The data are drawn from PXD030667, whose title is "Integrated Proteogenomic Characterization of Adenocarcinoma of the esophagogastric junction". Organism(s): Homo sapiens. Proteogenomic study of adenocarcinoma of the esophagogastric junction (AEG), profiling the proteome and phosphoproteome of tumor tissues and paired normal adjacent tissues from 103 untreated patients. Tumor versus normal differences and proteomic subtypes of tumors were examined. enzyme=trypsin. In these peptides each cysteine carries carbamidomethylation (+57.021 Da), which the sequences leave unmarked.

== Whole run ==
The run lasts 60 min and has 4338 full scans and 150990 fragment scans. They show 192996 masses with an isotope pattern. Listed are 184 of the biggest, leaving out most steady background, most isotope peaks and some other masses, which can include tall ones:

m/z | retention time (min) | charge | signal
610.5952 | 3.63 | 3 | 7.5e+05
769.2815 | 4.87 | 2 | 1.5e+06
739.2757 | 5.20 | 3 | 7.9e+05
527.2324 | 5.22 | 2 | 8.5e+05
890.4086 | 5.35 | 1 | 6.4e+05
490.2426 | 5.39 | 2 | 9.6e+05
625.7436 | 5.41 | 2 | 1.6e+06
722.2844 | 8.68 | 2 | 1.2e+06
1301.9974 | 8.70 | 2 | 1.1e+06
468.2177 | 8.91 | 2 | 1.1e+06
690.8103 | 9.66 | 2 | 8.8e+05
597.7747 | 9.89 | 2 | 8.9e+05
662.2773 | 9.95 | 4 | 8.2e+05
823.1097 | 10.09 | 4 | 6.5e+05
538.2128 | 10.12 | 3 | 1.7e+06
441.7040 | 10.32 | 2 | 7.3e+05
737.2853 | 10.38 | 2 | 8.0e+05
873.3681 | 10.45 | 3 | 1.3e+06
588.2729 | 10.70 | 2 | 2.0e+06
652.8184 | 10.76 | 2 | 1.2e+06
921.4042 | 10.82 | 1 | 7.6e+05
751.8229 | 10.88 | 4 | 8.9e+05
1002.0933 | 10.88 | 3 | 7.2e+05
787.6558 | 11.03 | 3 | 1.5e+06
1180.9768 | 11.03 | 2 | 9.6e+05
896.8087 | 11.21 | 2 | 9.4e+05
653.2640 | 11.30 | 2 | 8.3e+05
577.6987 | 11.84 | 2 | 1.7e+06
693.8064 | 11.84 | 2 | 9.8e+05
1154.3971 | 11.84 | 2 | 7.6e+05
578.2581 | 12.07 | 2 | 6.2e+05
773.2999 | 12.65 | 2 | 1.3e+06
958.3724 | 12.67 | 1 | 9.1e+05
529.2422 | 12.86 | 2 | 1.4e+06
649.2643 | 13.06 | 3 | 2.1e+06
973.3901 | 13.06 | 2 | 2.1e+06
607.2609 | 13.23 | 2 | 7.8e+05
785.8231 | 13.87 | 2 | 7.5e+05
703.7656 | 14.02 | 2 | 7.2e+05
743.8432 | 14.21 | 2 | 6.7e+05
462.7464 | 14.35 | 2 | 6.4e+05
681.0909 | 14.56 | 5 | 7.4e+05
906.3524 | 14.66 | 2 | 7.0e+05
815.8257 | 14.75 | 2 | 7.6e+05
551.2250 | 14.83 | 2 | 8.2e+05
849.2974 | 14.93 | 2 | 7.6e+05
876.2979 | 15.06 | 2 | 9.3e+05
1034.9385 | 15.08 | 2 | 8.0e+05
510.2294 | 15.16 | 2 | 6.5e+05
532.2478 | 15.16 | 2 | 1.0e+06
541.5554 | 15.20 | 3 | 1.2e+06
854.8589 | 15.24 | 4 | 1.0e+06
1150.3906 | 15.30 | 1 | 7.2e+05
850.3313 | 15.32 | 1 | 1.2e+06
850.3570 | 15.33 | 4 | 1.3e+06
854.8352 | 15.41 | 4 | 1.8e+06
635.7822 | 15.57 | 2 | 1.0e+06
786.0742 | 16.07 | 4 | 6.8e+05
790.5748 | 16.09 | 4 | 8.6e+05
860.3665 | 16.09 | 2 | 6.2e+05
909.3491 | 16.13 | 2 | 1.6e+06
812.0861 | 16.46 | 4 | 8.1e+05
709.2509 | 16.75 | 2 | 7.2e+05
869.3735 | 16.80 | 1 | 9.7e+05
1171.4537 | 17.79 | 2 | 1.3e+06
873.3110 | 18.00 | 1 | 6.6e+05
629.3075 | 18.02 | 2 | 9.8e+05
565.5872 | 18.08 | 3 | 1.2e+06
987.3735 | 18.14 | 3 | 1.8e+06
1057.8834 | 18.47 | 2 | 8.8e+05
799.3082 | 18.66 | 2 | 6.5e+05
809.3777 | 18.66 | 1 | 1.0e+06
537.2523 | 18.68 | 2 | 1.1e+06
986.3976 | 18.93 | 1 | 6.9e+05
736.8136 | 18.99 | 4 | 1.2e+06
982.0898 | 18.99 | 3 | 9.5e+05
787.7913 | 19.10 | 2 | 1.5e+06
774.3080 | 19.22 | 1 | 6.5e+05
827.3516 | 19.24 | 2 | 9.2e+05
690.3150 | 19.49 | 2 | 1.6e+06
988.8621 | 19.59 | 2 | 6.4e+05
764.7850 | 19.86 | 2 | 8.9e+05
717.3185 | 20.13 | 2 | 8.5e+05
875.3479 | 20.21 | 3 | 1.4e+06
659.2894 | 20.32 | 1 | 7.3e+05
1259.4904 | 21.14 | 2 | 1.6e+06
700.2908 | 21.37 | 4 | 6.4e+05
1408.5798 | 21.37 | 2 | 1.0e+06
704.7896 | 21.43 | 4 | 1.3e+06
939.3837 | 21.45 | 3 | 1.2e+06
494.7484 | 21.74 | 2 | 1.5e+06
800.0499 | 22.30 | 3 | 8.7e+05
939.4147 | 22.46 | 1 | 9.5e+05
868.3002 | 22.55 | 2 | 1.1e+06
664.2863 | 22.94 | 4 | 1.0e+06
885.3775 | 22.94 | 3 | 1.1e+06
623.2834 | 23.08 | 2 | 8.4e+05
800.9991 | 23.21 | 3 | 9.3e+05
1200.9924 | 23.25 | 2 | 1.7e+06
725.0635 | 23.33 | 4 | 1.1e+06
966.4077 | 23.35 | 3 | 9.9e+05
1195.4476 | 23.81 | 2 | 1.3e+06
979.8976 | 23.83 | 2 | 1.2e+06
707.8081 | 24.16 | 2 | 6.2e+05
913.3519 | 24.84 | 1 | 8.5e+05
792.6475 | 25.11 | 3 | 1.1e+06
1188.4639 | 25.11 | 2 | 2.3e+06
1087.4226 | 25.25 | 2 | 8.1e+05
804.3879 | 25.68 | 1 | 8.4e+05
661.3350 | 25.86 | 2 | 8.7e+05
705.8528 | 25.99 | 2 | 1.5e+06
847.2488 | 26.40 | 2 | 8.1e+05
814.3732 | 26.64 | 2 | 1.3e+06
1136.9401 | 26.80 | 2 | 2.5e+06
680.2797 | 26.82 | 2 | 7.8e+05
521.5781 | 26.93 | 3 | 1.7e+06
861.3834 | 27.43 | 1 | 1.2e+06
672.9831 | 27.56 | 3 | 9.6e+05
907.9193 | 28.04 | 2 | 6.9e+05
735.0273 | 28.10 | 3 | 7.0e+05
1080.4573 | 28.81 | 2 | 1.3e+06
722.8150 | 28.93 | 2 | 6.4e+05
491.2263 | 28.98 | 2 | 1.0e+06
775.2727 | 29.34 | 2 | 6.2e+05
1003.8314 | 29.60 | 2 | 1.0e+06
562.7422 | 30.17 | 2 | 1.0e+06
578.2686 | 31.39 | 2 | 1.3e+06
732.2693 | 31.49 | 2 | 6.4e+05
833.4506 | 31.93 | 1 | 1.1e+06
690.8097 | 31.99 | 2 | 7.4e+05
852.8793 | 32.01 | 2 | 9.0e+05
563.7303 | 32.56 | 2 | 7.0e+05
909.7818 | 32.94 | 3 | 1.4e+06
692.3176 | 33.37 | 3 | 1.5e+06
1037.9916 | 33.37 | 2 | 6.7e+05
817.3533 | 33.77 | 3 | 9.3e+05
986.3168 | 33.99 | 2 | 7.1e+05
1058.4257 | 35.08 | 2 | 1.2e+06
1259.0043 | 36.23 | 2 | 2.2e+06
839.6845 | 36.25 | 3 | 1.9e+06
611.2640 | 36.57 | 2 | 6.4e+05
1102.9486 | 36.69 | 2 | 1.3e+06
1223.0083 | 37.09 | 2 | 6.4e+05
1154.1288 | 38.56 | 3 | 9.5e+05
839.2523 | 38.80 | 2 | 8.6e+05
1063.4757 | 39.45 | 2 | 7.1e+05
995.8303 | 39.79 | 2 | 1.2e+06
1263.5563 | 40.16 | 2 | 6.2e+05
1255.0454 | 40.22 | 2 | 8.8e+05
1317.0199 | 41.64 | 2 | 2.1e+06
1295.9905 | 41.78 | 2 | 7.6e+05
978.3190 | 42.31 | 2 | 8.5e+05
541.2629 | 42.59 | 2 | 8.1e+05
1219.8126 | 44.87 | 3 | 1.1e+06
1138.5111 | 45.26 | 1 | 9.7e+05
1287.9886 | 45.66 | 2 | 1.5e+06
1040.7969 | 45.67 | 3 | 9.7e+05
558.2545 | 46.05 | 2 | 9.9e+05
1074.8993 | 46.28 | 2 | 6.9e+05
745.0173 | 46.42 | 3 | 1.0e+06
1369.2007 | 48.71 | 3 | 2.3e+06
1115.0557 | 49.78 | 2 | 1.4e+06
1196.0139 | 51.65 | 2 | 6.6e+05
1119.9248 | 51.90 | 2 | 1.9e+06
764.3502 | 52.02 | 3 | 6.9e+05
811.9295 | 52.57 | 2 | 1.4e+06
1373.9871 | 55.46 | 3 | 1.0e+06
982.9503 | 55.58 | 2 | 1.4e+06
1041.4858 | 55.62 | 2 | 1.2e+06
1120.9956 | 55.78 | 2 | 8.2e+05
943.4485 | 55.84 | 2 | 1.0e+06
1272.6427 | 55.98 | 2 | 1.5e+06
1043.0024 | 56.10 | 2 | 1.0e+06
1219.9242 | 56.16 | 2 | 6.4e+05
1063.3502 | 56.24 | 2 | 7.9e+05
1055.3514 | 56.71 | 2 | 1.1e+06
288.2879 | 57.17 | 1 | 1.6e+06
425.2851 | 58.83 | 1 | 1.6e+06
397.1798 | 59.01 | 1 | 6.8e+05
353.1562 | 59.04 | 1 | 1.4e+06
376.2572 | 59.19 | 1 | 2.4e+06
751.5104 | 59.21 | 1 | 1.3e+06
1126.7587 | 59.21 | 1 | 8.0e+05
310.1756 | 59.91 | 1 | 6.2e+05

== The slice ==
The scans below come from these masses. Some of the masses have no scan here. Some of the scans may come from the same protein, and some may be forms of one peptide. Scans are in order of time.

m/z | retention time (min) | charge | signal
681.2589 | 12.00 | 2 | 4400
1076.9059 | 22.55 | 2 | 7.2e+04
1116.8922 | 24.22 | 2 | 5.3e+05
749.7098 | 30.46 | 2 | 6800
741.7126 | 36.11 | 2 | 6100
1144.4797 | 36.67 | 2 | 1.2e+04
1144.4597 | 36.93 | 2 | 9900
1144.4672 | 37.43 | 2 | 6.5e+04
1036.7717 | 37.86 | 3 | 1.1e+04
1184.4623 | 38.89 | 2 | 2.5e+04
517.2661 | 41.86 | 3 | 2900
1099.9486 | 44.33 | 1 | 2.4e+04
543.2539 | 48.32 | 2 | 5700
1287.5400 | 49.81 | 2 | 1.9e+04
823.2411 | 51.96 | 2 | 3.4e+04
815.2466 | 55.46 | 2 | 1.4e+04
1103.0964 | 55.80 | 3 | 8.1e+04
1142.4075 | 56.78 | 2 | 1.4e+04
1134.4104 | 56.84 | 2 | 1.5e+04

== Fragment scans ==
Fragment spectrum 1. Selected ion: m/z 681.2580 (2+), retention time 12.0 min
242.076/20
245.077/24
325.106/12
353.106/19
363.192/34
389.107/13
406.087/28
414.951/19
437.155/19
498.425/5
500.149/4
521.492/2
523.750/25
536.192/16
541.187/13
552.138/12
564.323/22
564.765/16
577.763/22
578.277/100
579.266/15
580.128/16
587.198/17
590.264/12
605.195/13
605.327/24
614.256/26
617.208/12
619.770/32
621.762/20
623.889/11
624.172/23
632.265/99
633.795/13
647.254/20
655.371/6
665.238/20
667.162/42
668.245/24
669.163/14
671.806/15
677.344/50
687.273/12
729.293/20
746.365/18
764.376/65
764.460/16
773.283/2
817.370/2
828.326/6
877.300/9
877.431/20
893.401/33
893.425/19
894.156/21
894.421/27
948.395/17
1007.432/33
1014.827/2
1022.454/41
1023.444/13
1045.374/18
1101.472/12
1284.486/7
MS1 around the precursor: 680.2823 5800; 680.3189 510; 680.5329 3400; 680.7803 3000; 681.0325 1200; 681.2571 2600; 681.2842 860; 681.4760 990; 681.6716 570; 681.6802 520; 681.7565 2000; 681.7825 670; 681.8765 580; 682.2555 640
Identified fragments: y5 (578.277), p-H3PO4++ (632.265), y7 (764.376), y6 (677.344), b6-H2O (667.162), y9 (1022.454), y3 (363.192), b3-H3PO4 (242.076), y8 (893.425), y7-H2O (746.365), b6-H3PO4 (587.198), b5-H2O (580.128), b8-H3PO4 (773.283)
Ranking:
1) S[+79.9663]GDEESVSQTDK (0.99)
From: Oxysterol-binding protein 1 (OSBP, P22059)

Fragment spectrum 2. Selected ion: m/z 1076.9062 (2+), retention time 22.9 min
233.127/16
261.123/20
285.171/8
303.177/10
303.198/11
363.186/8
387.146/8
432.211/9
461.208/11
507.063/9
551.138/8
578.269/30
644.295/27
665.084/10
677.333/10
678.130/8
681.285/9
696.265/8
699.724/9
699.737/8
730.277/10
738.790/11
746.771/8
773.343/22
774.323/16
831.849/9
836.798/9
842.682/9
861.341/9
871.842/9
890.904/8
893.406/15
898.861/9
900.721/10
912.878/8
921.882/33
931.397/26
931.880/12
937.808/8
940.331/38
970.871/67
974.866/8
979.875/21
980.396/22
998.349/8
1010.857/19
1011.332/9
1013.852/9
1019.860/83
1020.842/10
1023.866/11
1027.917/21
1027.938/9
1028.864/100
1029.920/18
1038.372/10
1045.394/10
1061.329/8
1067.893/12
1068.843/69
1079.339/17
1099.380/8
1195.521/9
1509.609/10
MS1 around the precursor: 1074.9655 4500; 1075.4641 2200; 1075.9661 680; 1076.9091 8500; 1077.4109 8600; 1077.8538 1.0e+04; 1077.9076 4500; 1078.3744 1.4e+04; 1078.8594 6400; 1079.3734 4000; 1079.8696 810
Compared with scan 1, the neutral mass is about 791.30 Da heavier. The peaks in common include scan 1's y3, y5, y6 and y8.
Identified fragments: y5 (578.269), p-H3PO4++ (1027.917), b2 (261.123), a2 (233.127), y8 (893.406), p-H2O++ (1067.893), b4 (461.208), y6 (677.333), y3 (363.186)
Ranking:
1) M[+15.9949]LAESDES[+79.9663]GDEESVSQTDK (0.70)
2) M[+15.9949]LAES[+79.9663]DESGDEESVSQTDK (0.15)
From: Oxysterol-binding protein 1 (OSBP, P22059)

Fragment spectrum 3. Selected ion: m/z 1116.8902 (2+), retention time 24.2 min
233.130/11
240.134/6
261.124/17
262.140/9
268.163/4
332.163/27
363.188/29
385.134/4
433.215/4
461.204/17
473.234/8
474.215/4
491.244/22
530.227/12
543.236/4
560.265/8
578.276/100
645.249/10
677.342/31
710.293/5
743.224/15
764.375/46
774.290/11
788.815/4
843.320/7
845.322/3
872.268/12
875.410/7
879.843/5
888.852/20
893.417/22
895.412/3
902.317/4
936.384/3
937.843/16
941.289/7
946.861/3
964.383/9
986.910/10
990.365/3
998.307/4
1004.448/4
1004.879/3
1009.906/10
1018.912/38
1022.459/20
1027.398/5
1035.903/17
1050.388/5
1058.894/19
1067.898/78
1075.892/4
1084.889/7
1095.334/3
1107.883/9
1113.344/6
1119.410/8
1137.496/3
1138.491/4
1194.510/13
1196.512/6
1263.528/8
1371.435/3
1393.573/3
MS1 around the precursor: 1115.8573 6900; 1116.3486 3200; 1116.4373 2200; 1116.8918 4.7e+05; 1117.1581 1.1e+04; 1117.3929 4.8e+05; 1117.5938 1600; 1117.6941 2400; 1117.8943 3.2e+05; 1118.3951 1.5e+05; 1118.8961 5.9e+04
Compared with scan 1, the neutral mass is about 871.26 Da heavier. Recurring here: that scan's y3, y5, y6, y7, y8 and y9.
Identified fragments: y5 (578.276), p-H3PO4++ (1067.898), y7 (764.375), y6 (677.342), y3 (363.188), b3 (332.163), y8 (893.417), y4 (491.244), y9 (1022.459), b4 (461.204), b2 (261.124), y17-H3PO4++ (937.843), b6 (743.224), y11 (1194.510), b7 (872.268), b5-H3PO4 (530.227), b7-H3PO4 (774.290), a2 (233.130), b6-H3PO4 (645.249), y2 (262.140), p-H2O++ (1107.883), y4-H2O (473.234), y5-H2O (560.265), y12-H3PO4 (1263.528), p-CH4SO++ (1084.889), y8-H2O (875.410), b8-H3PO4 (941.289), b10-H3PO4 (1113.344), b9-H3PO4 (998.307), y9-H2O (1004.448), y4-NH3 (474.215), y16-H3PO4++ (902.317), y10 isotope (1138.491), b3-CH4SO (268.163), b12-H3PO4 (1371.435), y10 (1137.496)
Ranking:
1) M[+15.9949]LAES[+79.9663]DES[+79.9663]GDEESVSQTDK (0.99)
From: Oxysterol-binding protein 1 (OSBP, P22059)

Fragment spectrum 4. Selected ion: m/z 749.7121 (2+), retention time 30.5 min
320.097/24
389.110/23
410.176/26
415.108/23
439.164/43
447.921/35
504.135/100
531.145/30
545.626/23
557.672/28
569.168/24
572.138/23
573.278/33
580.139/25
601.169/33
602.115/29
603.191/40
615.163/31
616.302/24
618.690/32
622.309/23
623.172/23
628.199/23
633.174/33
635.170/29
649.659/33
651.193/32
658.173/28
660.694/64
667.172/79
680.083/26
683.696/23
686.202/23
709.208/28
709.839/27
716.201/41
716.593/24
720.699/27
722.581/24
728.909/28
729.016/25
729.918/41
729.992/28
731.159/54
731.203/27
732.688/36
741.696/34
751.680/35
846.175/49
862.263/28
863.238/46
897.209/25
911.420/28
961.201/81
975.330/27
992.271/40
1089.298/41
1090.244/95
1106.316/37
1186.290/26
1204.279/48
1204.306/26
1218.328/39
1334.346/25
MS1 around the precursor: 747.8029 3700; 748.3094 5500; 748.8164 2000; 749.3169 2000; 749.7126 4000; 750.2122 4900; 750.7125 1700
Identified fragments: b5-H3PO4 (504.135), b9 (1090.244), b8 (961.201), b6 (731.159), b7 (846.175), b8-H3PO4 (863.238), b9-H3PO4 (992.271), b10-H3PO4 (1106.316), b6-H3PO4 (633.174), b5 (602.115), b10 (1204.306), b10-H2O (1186.290), b8-CH4SO (897.209), b3 (320.097), b4-H3PO4 (389.110)
Ranking:
1) GDM[+15.9949]S[+79.9663]DEDDENEF (0.99)
From: Oxysterol-binding protein 1 (OSBP, P22059)

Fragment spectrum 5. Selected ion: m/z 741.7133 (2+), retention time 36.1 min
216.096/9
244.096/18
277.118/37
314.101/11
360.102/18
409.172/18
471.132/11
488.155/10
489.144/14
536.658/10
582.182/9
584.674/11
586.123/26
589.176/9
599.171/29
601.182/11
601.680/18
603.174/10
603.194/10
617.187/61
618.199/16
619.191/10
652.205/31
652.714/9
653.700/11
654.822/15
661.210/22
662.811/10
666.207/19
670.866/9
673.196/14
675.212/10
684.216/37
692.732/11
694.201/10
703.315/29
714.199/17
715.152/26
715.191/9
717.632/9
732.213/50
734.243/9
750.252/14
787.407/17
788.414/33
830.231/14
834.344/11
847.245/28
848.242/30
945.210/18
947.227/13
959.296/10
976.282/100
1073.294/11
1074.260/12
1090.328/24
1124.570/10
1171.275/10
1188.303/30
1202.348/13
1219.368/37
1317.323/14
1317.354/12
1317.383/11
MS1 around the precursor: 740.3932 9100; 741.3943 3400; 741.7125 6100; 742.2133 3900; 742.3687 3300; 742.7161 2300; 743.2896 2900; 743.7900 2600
Against scan 4, the neutral mass is about 16.00 Da lighter. Shifted by that mass: scan 4's b5 to 586.123, b6 to 715.152, b8 to 945.210, b9 to 1074.260, b10 to 1188.303.
Identified fragments: b9-H3PO4 (976.282), b6-H3PO4 (617.187), b7-H3PO4 (732.213), y2-H2O (277.118), b11-H3PO4 (1219.368), b10 (1188.303), b8-H3PO4 (847.245), b6 (715.152), b5 (586.123), b10-H3PO4 (1090.328), b8 (945.210), int(DED) (360.102), y3 (409.172), int(EDDE) (489.144), y6-H2O (750.252), b9 (1074.260), b11 (1317.354), p-H3PO4++ (692.732), b10-NH3 (1171.275)
Ranking:
1) GDMS[+79.9663]DEDDENEF (0.99)
From: Oxysterol-binding protein 1 (OSBP, P22059)

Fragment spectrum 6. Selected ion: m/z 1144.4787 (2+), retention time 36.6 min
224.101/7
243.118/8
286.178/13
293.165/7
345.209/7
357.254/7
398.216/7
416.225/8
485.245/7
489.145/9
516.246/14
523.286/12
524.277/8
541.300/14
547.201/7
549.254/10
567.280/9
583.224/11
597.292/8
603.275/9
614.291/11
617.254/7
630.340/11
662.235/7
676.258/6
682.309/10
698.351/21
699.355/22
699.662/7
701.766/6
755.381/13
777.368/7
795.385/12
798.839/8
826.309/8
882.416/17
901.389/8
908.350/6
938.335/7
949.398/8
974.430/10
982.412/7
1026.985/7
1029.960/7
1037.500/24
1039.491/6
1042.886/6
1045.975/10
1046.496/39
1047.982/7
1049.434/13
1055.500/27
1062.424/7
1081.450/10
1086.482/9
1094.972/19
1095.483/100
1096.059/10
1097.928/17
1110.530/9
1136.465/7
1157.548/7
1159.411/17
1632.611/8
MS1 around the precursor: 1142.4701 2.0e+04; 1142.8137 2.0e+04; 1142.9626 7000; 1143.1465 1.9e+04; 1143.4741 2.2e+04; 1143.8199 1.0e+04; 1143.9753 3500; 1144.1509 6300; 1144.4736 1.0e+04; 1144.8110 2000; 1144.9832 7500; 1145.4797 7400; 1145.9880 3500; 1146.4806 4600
Identified fragments: p-H3PO4++ (1095.483), b7-H3PO4 (698.351), y7 (882.416), b5 (516.246), b8-H3PO4 (755.381), y6 (795.385), y5 (682.309), y4 (567.280), y9 (1110.530), b19-H2O++ (1062.424), y6-H2O (777.368)
Ranking:
1) RTGSNIS[+79.9663]GASS[+79.9663]DISLDEQYK (0.45)
2) RTGSNIS[+79.9663]GAS[+79.9663]SDISLDEQYK (0.35)
3) RTGSNISGAS[+79.9663]S[+79.9663]DISLDEQYK (0.05)
From: Oxysterol-binding protein 1 (OSBP, P22059)

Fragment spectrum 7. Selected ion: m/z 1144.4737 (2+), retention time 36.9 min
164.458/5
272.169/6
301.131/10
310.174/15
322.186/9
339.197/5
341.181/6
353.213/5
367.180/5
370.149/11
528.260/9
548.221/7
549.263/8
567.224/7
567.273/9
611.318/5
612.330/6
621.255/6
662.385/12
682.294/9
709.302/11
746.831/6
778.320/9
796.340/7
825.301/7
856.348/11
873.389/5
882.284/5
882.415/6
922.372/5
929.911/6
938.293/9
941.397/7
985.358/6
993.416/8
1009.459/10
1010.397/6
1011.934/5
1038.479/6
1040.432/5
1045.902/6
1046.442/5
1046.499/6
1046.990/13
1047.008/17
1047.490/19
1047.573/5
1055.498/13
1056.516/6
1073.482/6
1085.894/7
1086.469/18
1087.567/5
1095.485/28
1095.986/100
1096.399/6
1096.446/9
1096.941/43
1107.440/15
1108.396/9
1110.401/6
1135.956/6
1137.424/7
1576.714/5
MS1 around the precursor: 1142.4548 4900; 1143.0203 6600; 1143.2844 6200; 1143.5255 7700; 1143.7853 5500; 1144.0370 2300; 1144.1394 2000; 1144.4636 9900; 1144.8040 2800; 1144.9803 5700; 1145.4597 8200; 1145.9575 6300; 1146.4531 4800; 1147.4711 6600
Identified fragments: p-H3PO4++ (1095.485), y2 (310.174), b6 (709.302), y5 (682.294), y4 (567.273), b7-H3PO4 (778.320), y4-H2O (549.263), b10-H3PO4 (993.416), p-NH3++ (1135.956), y7 (882.415), b6-H3PO4 (611.318)
Ranking:
1) RTGS[+79.9663]NIS[+79.9663]GASSDISLDEQYK (0.35)
2) RTGS[+79.9663]NISGAS[+79.9663]SDISLDEQYK (0.25)
3) RT[+79.9663]GSNIS[+79.9663]GASSDISLDEQYK (0.10)
4) RTGS[+79.9663]NISGASS[+79.9663]DISLDEQYK (0.10)
From: Oxysterol-binding protein 1 (OSBP, P22059), if the peptide is right

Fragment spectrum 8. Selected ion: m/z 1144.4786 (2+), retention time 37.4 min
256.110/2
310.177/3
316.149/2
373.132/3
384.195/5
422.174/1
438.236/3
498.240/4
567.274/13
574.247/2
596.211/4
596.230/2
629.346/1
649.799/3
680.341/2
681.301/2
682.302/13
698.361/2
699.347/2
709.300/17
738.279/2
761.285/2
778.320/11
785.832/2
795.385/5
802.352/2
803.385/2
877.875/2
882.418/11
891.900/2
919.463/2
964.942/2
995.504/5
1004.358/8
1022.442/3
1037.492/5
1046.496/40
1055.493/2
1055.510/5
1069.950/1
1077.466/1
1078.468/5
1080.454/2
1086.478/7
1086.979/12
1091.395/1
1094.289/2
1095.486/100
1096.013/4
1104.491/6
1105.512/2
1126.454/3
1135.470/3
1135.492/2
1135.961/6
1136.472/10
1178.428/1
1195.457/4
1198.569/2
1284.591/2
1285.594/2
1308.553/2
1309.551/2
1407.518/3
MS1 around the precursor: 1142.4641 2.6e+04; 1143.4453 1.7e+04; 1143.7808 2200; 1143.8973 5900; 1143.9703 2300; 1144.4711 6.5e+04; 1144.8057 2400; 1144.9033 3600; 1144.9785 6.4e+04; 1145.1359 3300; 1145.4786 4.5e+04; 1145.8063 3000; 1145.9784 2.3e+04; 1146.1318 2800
Identified fragments: p-H3PO4++ (1095.486), b6 (709.300), y5 (682.302), y4 (567.274), y7 (882.418), b7-H3PO4 (778.320), p-NH3++ isotope (1136.472), b9 (1004.358), p-NH3++ (1135.961), y8 (995.504), b4-H3PO4 (384.195), y6 (795.385), b12-H3PO4 (1195.457), b5 (596.211), b5-H3PO4 (498.240), y3 (438.236), int(DEQ) (373.132), b19-H3PO4++ (1022.442), p-H2O++ (1135.470), y2 (310.177), b11-H3PO4 (1080.454), y11 isotope (1285.594), y11 (1284.591), int(SDI) (316.149), b13-H3PO4 isotope (1309.551), a6 (681.301), b13-H3PO4 (1308.553), b14-H2O++ (738.279), b10 (1091.395), b11 (1178.428)
Ranking:
1) RTGS[+79.9663]NIS[+79.9663]GASSDISLDEQYK (0.75)
2) RT[+79.9663]GSNIS[+79.9663]GASSDISLDEQYK (0.20)
From: Oxysterol-binding protein 1 (OSBP, P22059)

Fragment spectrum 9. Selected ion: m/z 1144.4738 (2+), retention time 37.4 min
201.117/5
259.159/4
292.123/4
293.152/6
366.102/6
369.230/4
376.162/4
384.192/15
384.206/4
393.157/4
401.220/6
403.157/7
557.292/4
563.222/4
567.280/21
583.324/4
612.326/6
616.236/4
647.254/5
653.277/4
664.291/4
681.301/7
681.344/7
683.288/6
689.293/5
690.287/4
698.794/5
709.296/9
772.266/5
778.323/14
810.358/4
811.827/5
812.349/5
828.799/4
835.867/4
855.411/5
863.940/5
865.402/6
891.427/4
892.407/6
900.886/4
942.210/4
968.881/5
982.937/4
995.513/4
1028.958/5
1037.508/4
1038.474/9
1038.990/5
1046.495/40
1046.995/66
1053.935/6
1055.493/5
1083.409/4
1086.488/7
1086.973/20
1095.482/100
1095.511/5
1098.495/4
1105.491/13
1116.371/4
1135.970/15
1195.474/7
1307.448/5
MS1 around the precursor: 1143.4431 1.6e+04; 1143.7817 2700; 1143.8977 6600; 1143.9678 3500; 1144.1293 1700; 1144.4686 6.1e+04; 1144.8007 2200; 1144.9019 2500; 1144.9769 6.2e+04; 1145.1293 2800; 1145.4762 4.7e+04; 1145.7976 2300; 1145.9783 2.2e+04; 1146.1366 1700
Identified fragments: p-H3PO4++ (1095.482), y4 (567.280), p-NH3++ (1135.970), b4-H3PO4 (384.192), b7-H3PO4 (778.323), b6 (709.296), b12-H3PO4 (1195.474), y2-NH3 (293.152), y7-NH3 (865.402), b16-H3PO4++ (812.349), y5-H2O (664.291), y8 (995.513)
Ranking:
1) RTGS[+79.9663]NIS[+79.9663]GASSDISLDEQYK (0.55)
2) RTGS[+79.9663]NISGAS[+79.9663]SDISLDEQYK (0.10)
3) RTGS[+79.9663]NISGASS[+79.9663]DISLDEQYK (0.10)
4) RT[+79.9663]GSNIS[+79.9663]GASSDISLDEQYK (0.05)
From: Oxysterol-binding protein 1 (OSBP, P22059)

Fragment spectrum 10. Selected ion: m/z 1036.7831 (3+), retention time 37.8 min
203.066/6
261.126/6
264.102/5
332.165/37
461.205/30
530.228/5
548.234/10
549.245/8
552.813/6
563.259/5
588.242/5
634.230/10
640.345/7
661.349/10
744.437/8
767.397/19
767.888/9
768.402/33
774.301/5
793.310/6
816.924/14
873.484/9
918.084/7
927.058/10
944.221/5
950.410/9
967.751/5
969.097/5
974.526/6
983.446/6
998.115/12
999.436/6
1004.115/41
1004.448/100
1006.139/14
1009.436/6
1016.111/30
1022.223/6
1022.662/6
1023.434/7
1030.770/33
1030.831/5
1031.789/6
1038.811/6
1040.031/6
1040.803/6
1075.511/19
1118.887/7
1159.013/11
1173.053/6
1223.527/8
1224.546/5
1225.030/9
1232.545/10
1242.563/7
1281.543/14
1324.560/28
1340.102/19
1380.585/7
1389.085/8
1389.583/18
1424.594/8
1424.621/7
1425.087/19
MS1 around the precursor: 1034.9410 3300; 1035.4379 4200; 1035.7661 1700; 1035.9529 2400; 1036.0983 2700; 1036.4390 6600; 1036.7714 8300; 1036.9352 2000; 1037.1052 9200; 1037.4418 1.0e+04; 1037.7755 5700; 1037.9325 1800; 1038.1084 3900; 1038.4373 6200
Relative to scan 3, the neutral mass is about 875.56 Da heavier. The peaks in common include that scan's b2, b3 and b4.
Identified fragments: p-H3PO4+++ isotope (1004.448), p-H3PO4+++ (1004.115), b3 (332.165), p-H2O+++ (1030.770), b4 (461.205), y23++ (1324.560), y24-H3PO4++ (1340.102), y13++ (767.397), y19++ (1075.511), y25++ isotope (1425.087), y24++ isotope (1389.583), y14++ (816.924), y20++ (1159.013), b5 (548.234), y7 (873.484), y6 (744.437), y21++ (1223.527), y25++ (1424.594), y24++ (1389.085), y24-NH3++ (1380.585), int(SD) (203.066), y8 (974.526), b2 (261.126), b5-H2O (530.228), b7-H2O (774.301)
Ranking:
1) M[+15.9949]LAESDES[+79.9663]GDEESVSQTDKTELQNTLR (0.80)
2) M[+15.9949]LAESDESGDEES[+79.9663]VSQTDKTELQNTLR (0.05)
From: Oxysterol-binding protein 1 (OSBP, P22059)

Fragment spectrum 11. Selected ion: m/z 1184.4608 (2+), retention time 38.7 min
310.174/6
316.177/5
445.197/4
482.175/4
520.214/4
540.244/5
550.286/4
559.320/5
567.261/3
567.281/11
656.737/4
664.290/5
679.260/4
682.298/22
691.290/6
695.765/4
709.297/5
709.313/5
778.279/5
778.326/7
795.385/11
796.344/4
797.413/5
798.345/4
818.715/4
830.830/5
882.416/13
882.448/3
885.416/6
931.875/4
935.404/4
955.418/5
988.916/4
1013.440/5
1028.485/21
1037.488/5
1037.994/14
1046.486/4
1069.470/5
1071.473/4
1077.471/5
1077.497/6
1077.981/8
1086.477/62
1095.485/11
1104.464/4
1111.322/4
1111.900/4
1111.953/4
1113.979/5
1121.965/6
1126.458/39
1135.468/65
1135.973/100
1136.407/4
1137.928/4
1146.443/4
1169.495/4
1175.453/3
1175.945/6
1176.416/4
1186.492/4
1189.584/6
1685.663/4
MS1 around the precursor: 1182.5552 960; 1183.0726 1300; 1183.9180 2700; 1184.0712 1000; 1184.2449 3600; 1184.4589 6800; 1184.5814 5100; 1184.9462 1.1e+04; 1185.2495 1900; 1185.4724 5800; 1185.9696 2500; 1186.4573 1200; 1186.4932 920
Identified fragments: p-H3PO4++ isotope (1135.973), p-H3PO4++ (1135.468), y5 (682.298), y7 (882.416), y6 (795.385), y4 (567.281), b7-H2O (778.326), b6-H2O (691.290), p-NH3++ (1175.945), y2 (310.174), y5-H2O (664.290), b6 (709.297), b7 (796.344), b4 (482.175), p-H2O++ (1175.453)
Ranking:
1) RTGS[+79.9663]NISGAS[+79.9663]S[+79.9663]DISLDEQYK (0.25)
2) RTGS[+79.9663]NIS[+79.9663]GASS[+79.9663]DISLDEQYK (0.20)
3) RTGS[+79.9663]NIS[+79.9663]GAS[+79.9663]SDISLDEQYK (0.15)
4) RT[+79.9663]GSNISGAS[+79.9663]S[+79.9663]DISLDEQYK (0.10)
From: Oxysterol-binding protein 1 (OSBP, P22059), if the peptide is right

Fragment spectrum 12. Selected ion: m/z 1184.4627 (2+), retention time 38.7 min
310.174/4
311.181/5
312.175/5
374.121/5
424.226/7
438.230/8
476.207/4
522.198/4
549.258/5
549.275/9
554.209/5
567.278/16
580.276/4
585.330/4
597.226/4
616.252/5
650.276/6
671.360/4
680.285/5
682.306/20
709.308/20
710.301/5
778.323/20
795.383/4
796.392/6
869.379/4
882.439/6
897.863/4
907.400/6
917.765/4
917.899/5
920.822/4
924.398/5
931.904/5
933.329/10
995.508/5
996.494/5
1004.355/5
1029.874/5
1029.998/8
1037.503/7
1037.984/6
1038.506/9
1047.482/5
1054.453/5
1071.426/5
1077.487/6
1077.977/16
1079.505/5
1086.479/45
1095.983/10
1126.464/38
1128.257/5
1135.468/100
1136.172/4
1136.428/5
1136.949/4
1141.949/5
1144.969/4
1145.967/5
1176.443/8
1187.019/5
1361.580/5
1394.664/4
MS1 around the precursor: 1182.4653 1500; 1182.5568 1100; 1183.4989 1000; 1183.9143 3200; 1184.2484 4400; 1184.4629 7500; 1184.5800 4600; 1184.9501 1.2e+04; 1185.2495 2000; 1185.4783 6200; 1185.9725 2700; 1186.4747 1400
Identified fragments: p-H3PO4++ (1135.468), y5 (682.306), b6 (709.308), b7-H3PO4 (778.323), y4 (567.278), b8 (933.329), y4-H2O (549.275), y3 (438.230), y8 (995.508), b9 (1004.355), b18++ (1029.874), y13-H3PO4 (1394.664), y6 (795.383), y2 (310.174)
Ranking:
1) RTGS[+79.9663]NIS[+79.9663]GASS[+79.9663]DISLDEQYK (0.40)
2) RTGS[+79.9663]NIS[+79.9663]GAS[+79.9663]SDISLDEQYK (0.30)
3) RT[+79.9663]GSNIS[+79.9663]GASS[+79.9663]DISLDEQYK (0.15)
4) RT[+79.9663]GSNIS[+79.9663]GAS[+79.9663]SDISLDEQYK (0.10)
From: Oxysterol-binding protein 1 (OSBP, P22059)

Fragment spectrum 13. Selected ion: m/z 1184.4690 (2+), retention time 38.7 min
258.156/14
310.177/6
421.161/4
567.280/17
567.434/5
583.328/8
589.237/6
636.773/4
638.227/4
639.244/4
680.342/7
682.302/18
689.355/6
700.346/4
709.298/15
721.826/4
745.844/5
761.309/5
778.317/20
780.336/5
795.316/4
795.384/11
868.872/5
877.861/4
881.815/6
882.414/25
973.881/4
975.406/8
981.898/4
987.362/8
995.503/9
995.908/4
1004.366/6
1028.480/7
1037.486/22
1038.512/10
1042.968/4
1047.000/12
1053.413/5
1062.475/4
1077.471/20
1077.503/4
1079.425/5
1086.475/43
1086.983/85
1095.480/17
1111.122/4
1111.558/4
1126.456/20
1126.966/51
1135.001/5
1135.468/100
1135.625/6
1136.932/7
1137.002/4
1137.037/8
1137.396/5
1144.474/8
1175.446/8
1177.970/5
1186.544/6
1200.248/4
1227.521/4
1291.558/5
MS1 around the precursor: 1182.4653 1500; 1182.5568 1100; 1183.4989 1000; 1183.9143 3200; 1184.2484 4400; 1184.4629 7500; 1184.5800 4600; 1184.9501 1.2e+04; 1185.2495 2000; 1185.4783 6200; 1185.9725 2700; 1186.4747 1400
Identified fragments: p-H3PO4++ (1135.468), y7 (882.414), b7-H3PO4 (778.317), y5 (682.302), y4 (567.280), b6 (709.298), b2 (258.156), y6 (795.384), y8 (995.503), p-H2O++ (1175.446), y2 (310.177), b9 (1004.366), y15-H2O++ (877.861), b12-H3PO4++ (638.227)
Ranking:
1) RTGS[+79.9663]NIS[+79.9663]GASS[+79.9663]DISLDEQYK (0.50)
2) RTGS[+79.9663]NIS[+79.9663]GAS[+79.9663]SDISLDEQYK (0.35)
From: Oxysterol-binding protein 1 (OSBP, P22059)

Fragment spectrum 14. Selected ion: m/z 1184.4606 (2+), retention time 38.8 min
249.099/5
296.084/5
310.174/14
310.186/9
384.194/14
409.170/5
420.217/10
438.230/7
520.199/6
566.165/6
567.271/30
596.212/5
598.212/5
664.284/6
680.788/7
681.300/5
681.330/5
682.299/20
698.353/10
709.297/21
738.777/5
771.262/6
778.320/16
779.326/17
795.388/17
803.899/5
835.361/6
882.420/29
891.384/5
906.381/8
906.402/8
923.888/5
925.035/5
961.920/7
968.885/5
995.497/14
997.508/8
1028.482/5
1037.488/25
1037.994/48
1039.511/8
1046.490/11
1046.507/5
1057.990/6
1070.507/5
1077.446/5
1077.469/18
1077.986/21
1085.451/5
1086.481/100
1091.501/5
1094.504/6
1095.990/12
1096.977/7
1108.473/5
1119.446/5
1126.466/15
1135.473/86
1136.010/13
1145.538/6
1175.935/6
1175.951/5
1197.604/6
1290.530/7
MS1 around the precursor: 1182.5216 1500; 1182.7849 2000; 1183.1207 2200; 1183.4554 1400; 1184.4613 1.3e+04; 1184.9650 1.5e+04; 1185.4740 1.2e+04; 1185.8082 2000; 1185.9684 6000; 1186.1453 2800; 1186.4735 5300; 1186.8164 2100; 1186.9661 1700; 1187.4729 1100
Identified fragments: p-H3PO4++ (1135.473), y4 (567.271), y7 (882.420), b6 (709.297), y5 (682.299), y6 (795.388), b7-H3PO4 (778.320), y2 (310.174), y8 (995.497), b4-H3PO4 (384.194), b9-H3PO4 (906.381), y3 (438.230), y5-H2O (664.284), a6 (681.300), b5 (596.212), p-NH3++ (1175.951)
Ranking:
1) RTGS[+79.9663]NIS[+79.9663]GASS[+79.9663]DISLDEQYK (0.35)
2) RTGS[+79.9663]NIS[+79.9663]GAS[+79.9663]SDISLDEQYK (0.30)
3) RTGS[+79.9663]NISGAS[+79.9663]S[+79.9663]DISLDEQYK (0.15)
4) RT[+79.9663]GSNIS[+79.9663]GASS[+79.9663]DISLDEQYK (0.05)
From: Oxysterol-binding protein 1 (OSBP, P22059)

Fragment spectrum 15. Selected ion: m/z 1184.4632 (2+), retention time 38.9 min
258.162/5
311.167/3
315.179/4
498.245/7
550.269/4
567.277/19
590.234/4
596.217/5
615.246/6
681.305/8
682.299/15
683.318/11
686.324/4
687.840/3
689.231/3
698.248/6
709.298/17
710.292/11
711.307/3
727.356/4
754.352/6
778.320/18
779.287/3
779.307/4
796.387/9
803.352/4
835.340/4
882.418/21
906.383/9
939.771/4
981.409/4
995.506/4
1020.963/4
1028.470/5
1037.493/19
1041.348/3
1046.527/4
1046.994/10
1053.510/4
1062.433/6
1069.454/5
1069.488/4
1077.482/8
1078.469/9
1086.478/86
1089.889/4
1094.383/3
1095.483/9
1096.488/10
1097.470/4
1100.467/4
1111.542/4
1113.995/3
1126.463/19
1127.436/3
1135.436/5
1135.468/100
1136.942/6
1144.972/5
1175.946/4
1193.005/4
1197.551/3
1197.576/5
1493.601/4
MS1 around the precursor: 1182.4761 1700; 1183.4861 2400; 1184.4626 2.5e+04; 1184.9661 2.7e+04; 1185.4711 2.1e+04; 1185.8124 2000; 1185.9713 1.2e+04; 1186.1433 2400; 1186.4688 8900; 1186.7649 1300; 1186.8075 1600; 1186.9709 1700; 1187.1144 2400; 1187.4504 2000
Identified fragments: p-H3PO4++ (1135.468), y7 (882.418), y4 (567.277), b7-H3PO4 (778.320), b6 (709.298), y5 (682.299), b9-H3PO4 (906.383), a6 (681.305), b5-H3PO4 (498.245), b19-H3PO4++ (1062.433), b5 (596.217), p-NH3++ (1175.946), b3 (315.179), y8 (995.506), b8-H3PO4 (835.340), y10 (1197.551)
Ranking:
1) RTGS[+79.9663]NIS[+79.9663]GAS[+79.9663]SDISLDEQYK (0.55)
2) RTGS[+79.9663]NIS[+79.9663]GASS[+79.9663]DISLDEQYK (0.25)
3) RT[+79.9663]GSNIS[+79.9663]GAS[+79.9663]SDISLDEQYK (0.10)
4) RT[+79.9663]GSNIS[+79.9663]GASS[+79.9663]DISLDEQYK (0.05)
From: Oxysterol-binding protein 1 (OSBP, P22059)

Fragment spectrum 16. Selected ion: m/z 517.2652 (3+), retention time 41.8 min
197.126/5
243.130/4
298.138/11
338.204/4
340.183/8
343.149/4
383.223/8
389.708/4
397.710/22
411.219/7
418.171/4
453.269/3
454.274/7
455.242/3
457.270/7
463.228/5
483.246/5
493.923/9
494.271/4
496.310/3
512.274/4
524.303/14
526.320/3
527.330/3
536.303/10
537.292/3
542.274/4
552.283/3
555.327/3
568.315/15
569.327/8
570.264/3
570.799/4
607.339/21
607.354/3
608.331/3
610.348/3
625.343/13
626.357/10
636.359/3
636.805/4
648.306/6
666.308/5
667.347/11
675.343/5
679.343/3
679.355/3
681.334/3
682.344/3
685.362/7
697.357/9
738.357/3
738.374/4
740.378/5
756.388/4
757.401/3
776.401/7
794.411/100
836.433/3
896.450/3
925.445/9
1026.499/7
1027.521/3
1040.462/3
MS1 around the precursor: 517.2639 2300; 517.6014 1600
Identified fragments: y7 (794.411), y7++ (397.710), b6-H2O (607.339), y5 (568.315), b5 (524.303), b6 (625.343), b3 (298.138), y8 (925.445), y6 (697.357), y6-H2O++ (340.183), a4 (383.223), y7-H2O (776.401), y9 (1026.499), b4 (411.219), y4 (454.274), int(PENLGH) (648.306), y8++ (463.228), int(EI) (243.130), b7-H2O (738.374), b7 (756.388), y6-H2O (679.355), y12-H2O++ (682.344), a5 (496.310), int(PEII) (453.269)
Ranking:
1) APEIITMPENLGHK (0.98)
From: Oxysterol-binding protein 1 (OSBP, P22059)

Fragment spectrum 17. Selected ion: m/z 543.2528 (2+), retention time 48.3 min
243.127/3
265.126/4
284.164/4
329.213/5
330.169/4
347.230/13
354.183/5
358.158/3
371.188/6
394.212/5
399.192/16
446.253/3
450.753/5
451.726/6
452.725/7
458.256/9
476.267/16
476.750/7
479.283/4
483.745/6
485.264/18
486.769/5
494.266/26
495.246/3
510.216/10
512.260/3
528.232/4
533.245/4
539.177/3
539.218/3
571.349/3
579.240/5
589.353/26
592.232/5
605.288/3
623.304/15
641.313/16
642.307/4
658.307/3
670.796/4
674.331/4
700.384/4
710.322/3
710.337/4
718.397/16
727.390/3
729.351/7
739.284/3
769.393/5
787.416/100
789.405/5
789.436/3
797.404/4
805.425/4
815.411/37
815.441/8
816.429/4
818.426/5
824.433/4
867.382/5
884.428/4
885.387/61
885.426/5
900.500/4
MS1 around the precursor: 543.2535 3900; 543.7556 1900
Identified fragments: y7-H3PO4 (787.416), y7 (885.387), p-H3PO4++ (494.266), y5 (589.353), b6-H3PO4 (641.313), y4 (476.267), b4-H3PO4 (399.192), y6 (718.397), y3 (347.230), y4-H2O (458.256), y8-H3PO4++ (450.753), y3-H2O (329.213), y7-H2O (867.382), b5-H2O (592.232), y7-H3PO4++ (394.212), y8-H3PO4 (900.500), y6-H2O (700.384), b5-H3PO4 (512.260), b6 (739.284), y5-H2O (571.349)
Ranking:
1) SLS[+79.9663]ELESLK (0.99)
From: Oxysterol-binding protein 1 (OSBP, P22059)

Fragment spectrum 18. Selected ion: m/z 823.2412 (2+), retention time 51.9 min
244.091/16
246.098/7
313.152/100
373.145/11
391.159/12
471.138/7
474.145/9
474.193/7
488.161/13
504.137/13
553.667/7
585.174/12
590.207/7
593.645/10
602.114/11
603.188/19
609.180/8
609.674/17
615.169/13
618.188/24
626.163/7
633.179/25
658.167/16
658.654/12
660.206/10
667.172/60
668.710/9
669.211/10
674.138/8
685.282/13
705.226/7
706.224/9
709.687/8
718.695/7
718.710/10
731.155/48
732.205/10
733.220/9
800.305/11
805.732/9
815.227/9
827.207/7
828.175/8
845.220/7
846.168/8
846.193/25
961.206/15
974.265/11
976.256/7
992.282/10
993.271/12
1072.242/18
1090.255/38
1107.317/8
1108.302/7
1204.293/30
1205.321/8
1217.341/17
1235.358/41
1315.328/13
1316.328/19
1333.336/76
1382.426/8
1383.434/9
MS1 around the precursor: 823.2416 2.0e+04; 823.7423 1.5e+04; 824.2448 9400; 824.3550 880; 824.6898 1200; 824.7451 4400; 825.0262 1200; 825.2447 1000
Compared with scan 4, the neutral mass is about 147.06 Da heavier. Recurring here: that scan's b5, b6, b7, b8, b9 and b10.
Identified fragments: y2 (313.152), b11 (1333.336), b6 (731.155), b11-H3PO4 (1235.358), b9 (1090.255), b10 (1204.293), b6-H3PO4 (633.179), b7 (846.193), b11-H2O isotope (1316.328), b9-H2O (1072.242), int(EN) (244.091), b8 (961.206), b11-H2O (1315.328), y5 (685.282), b5-H3PO4 (504.137), int(DENE) (488.161), int(NEF) (391.159), b5 (602.114), y6 (800.305), b9-H3PO4 (992.282), b12-H3PO4 isotope (1383.434), int(DDEN) (474.145), b12-H3PO4 (1382.426), b7-H2O (828.175)
Ranking:
1) GDM[+15.9949]S[+79.9663]DEDDENEFF (0.99)
From: Oxysterol-binding protein 1 (OSBP, P22059)

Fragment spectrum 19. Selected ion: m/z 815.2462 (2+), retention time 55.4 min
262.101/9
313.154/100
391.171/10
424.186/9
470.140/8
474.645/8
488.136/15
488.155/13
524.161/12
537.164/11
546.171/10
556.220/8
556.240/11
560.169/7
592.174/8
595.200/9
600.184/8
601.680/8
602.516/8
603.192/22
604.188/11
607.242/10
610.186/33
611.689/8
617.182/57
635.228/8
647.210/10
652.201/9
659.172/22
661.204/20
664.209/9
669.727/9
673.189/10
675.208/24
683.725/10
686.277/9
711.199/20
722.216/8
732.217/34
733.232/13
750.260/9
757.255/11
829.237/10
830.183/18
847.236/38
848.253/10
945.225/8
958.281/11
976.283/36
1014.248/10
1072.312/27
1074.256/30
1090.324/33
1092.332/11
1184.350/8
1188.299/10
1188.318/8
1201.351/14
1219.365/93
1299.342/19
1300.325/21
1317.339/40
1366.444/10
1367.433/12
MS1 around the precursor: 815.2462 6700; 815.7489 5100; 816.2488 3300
Against scan 18, the neutral mass is about 15.99 Da lighter. The peaks in common include that scan's y2. Moved by the same mass: that scan's b7 to 830.183, b8 to 945.225, b9 to 1074.256, b10 to 1188.299, b11 to 1317.339.
Identified fragments: y2 (313.154), b11-H3PO4 (1219.365), b6-H3PO4 (617.182), b11 (1317.339), b8-H3PO4 (847.236), b9-H3PO4 (976.283), b7-H3PO4 (732.217), b10-H3PO4 (1090.324), b9 (1074.256), b11-NH3 (1300.325), b11-H2O (1299.342), b7 (830.183), b5-H3PO4 (488.136), y4 (556.240), b10 (1188.299), b12-H3PO4 (1366.444), y3-H2O (424.186), b8 (945.225)
Ranking:
1) GDMS[+79.9663]DEDDENEFF (0.99)
From: Oxysterol-binding protein 1 (OSBP, P22059)

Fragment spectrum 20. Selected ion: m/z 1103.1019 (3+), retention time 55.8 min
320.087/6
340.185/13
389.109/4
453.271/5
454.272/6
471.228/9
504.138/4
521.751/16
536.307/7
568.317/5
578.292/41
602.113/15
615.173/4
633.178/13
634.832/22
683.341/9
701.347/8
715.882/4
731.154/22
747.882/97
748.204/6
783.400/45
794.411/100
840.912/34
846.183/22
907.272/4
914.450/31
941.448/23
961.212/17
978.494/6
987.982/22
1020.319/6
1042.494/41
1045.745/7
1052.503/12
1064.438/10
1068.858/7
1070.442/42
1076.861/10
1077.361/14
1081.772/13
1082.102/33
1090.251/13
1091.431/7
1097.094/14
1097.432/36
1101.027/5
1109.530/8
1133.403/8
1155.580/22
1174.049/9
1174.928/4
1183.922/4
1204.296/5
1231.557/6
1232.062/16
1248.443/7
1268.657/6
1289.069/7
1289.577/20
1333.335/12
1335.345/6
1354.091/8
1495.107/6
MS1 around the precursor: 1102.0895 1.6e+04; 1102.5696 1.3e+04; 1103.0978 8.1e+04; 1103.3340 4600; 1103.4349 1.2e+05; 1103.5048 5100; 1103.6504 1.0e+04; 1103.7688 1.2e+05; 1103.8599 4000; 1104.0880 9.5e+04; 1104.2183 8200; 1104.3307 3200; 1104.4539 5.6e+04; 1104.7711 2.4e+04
Compared with scan 18, this peptide measures about 1661.82 Da heavier. The peaks in common include that scan's b5, b6, b7, b8, b9, b10 and b11.
Identified fragments: y7 (794.411), y13++ (747.882), y14++ (783.400), p-H3PO4+++ (1070.442), y9 (1042.494), y10++ (578.292), p-NH3+++ (1097.432), y15++ (840.912), p-CH4SO+++ isotope (1082.102), y16++ (914.450), y8 (941.448), b6 (731.154), y17++ (987.982), y11++ (634.832), b7 (846.183), y10 (1155.580), y22++ isotope (1289.577), b8 (961.212), y9++ (521.751), y21++ isotope (1232.062), b5 (602.113), p-H2O+++ (1097.094), b6-H3PO4 (633.178), int(PEI) (340.185), p-CH4SO+++ (1081.772), b9 (1090.251), b11 (1333.335), y18++ (1052.503), y20++ (1174.049), y8++ (471.228), int(PEIITM[+15.9949]) (701.347), y19++ (1109.530), y22++ (1289.069), y26+++ (1045.745), b3 (320.087), y9-CH4SO (978.494), y11 (1268.657), y21++ (1231.557), y4 (454.272), b7-H3PO4 (748.204), b10 (1204.296), int(PEII) (453.271), y5 (568.317), b4-H3PO4 (389.109), y13-CH4SO++ (715.882), b5-H3PO4 (504.138)
Ranking:
1) GDM[+15.9949]S[+79.9663]DEDDENEFFDAPEIITM[+15.9949]PENLGHK (0.99)
From: Oxysterol-binding protein 1 (OSBP, P22059)

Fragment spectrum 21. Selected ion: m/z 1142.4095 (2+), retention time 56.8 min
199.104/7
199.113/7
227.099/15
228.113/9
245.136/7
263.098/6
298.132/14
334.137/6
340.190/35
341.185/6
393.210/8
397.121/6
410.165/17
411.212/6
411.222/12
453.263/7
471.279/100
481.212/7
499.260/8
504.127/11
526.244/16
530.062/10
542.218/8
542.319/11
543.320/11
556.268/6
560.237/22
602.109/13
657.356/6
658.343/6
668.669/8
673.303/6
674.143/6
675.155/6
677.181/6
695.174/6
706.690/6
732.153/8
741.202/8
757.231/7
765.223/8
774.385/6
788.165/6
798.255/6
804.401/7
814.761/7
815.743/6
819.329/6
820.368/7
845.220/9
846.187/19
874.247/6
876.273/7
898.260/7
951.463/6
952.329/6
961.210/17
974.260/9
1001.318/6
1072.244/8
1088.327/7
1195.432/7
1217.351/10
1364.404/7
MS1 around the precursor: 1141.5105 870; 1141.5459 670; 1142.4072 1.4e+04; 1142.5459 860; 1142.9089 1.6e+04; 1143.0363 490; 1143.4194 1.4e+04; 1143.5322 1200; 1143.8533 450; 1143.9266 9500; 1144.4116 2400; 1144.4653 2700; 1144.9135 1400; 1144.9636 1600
Relative to scan 18, the neutral mass is about 638.34 Da heavier. Shared peaks include that scan's b5, b7 and b8.
Identified fragments: y4 (471.279), b7 (846.187), b8 (961.210), b5 (602.109), int(APEI) (411.222), y5 (542.319), b9-H2O (1072.244), y4-H2O (453.263), y7 (804.401), int(FDA) (334.137), y6 (657.356)
Ranking:
1) GDM[+15.9949]S[+79.9663]DEDDENEFFDAPEII (0.90)
From: Oxysterol-binding protein 1 (OSBP, P22059)

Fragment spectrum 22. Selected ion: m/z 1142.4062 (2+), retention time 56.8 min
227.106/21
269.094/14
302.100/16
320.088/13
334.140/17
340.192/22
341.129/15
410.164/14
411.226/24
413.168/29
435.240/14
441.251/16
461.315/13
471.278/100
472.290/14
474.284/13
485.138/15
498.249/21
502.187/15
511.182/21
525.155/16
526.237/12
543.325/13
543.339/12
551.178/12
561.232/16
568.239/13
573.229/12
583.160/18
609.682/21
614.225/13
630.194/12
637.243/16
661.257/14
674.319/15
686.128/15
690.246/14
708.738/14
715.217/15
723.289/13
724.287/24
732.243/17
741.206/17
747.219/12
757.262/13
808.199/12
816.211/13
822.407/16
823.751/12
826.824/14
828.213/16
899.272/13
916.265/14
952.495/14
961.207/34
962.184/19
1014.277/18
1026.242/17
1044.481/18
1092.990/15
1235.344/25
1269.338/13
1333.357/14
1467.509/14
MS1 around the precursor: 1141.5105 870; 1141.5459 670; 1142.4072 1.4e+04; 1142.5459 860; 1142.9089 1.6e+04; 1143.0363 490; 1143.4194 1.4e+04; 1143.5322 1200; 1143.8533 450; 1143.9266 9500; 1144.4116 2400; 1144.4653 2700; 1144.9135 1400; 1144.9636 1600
Identified fragments: y4 (471.278), b8 (961.207), b11-H3PO4 (1235.344), b11 (1333.357), b3 (320.088), b11-CH4SO (1269.338)
Ranking:
1) GDM[+15.9949]S[+79.9663]DEDDENEFFDAPEII (0.40)
From: Oxysterol-binding protein 1 (OSBP, P22059), if the peptide is right

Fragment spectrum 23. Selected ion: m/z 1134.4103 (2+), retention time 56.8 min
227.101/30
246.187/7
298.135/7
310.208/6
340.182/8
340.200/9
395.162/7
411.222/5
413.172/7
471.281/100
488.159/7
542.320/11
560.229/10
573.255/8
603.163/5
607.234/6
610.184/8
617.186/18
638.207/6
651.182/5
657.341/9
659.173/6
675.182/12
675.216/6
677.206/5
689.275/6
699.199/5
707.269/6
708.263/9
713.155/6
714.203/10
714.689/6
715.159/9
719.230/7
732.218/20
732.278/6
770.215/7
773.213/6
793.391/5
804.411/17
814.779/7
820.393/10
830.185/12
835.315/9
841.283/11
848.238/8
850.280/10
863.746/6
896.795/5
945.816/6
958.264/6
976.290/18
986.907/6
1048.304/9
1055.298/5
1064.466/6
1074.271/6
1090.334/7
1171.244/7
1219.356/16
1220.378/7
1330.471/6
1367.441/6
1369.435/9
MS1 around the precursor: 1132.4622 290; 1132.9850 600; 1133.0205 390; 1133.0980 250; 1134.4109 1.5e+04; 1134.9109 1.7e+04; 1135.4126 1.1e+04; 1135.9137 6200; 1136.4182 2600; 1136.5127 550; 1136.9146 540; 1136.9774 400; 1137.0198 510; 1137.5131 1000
Against scan 21, the neutral mass is about 16.00 Da lighter. The peaks in common include scan 21's y4, y5, y6 and y7. Shifted by that mass: scan 21's b7 to 830.185.
Identified fragments: y4 (471.281), b7-H3PO4 (732.218), b6-H3PO4 (617.186), b9-H3PO4 (976.290), y7 (804.411), b11-H3PO4 (1219.356), b7 (830.185), y5 (542.320), b6 (715.159), y6 (657.341), b10-H3PO4 (1090.334), int(DENE) (488.159), b9 (1074.271), int(APEI) (411.222)
Ranking:
1) GDMS[+79.9663]DEDDENEFFDAPEII (0.99)
From: Oxysterol-binding protein 1 (OSBP, P22059)

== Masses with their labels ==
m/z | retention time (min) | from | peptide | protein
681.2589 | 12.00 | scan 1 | S[+79.9663]GDEESVSQTDK | OSBP
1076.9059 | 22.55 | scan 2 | M[+15.9949]LAESDES[+79.9663]GDEESVSQTDK (site uncertain) | OSBP
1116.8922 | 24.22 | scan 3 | M[+15.9949]LAES[+79.9663]DES[+79.9663]GDEESVSQTDK | OSBP
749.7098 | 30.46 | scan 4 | GDM[+15.9949]S[+79.9663]DEDDENEF | OSBP
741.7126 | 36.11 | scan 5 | GDMS[+79.9663]DEDDENEF | OSBP
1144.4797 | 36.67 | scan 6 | RTGSNIS[+79.9663]GASS[+79.9663]DISLDEQYK (site uncertain) | OSBP
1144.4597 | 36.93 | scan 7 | RTGS[+79.9663]NIS[+79.9663]GASSDISLDEQYK (only a guess) | OSBP, if the peptide is right
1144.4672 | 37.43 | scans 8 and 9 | RTGS[+79.9663]NIS[+79.9663]GASSDISLDEQYK (site uncertain) | OSBP
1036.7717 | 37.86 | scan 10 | M[+15.9949]LAESDES[+79.9663]GDEESVSQTDKTELQNTLR (site uncertain) | OSBP
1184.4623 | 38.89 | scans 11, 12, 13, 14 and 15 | RTGS[+79.9663]NIS[+79.9663]GAS[+79.9663]SDISLDEQYK (site uncertain) | OSBP
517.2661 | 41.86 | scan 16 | APEIITMPENLGHK | OSBP
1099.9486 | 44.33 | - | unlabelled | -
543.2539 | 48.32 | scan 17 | SLS[+79.9663]ELESLK | OSBP
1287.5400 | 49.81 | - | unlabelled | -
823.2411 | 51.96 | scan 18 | GDM[+15.9949]S[+79.9663]DEDDENEFF | OSBP
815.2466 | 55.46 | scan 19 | GDMS[+79.9663]DEDDENEFF | OSBP
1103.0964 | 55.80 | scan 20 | GDM[+15.9949]S[+79.9663]DEDDENEFFDAPEIITM[+15.9949]PENLGHK | OSBP
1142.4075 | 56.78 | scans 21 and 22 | GDM[+15.9949]S[+79.9663]DEDDENEFFDAPEII | OSBP
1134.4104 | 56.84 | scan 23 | GDMS[+79.9663]DEDDENEFFDAPEII | OSBP

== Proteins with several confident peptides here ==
- Scans 1, 2, 3, 4, 5, 6, 8, 9, 10, 12, 13, 14, 15, 16, 17, 18, 19, 20, 21 and 23: 10 peptides of Oxysterol-binding protein 1 (OSBP, P22059). These scans cover residues 186-212, 238-246 and 348-395 of its 807 residues. Scans 7, 11 and 22 may belong here too.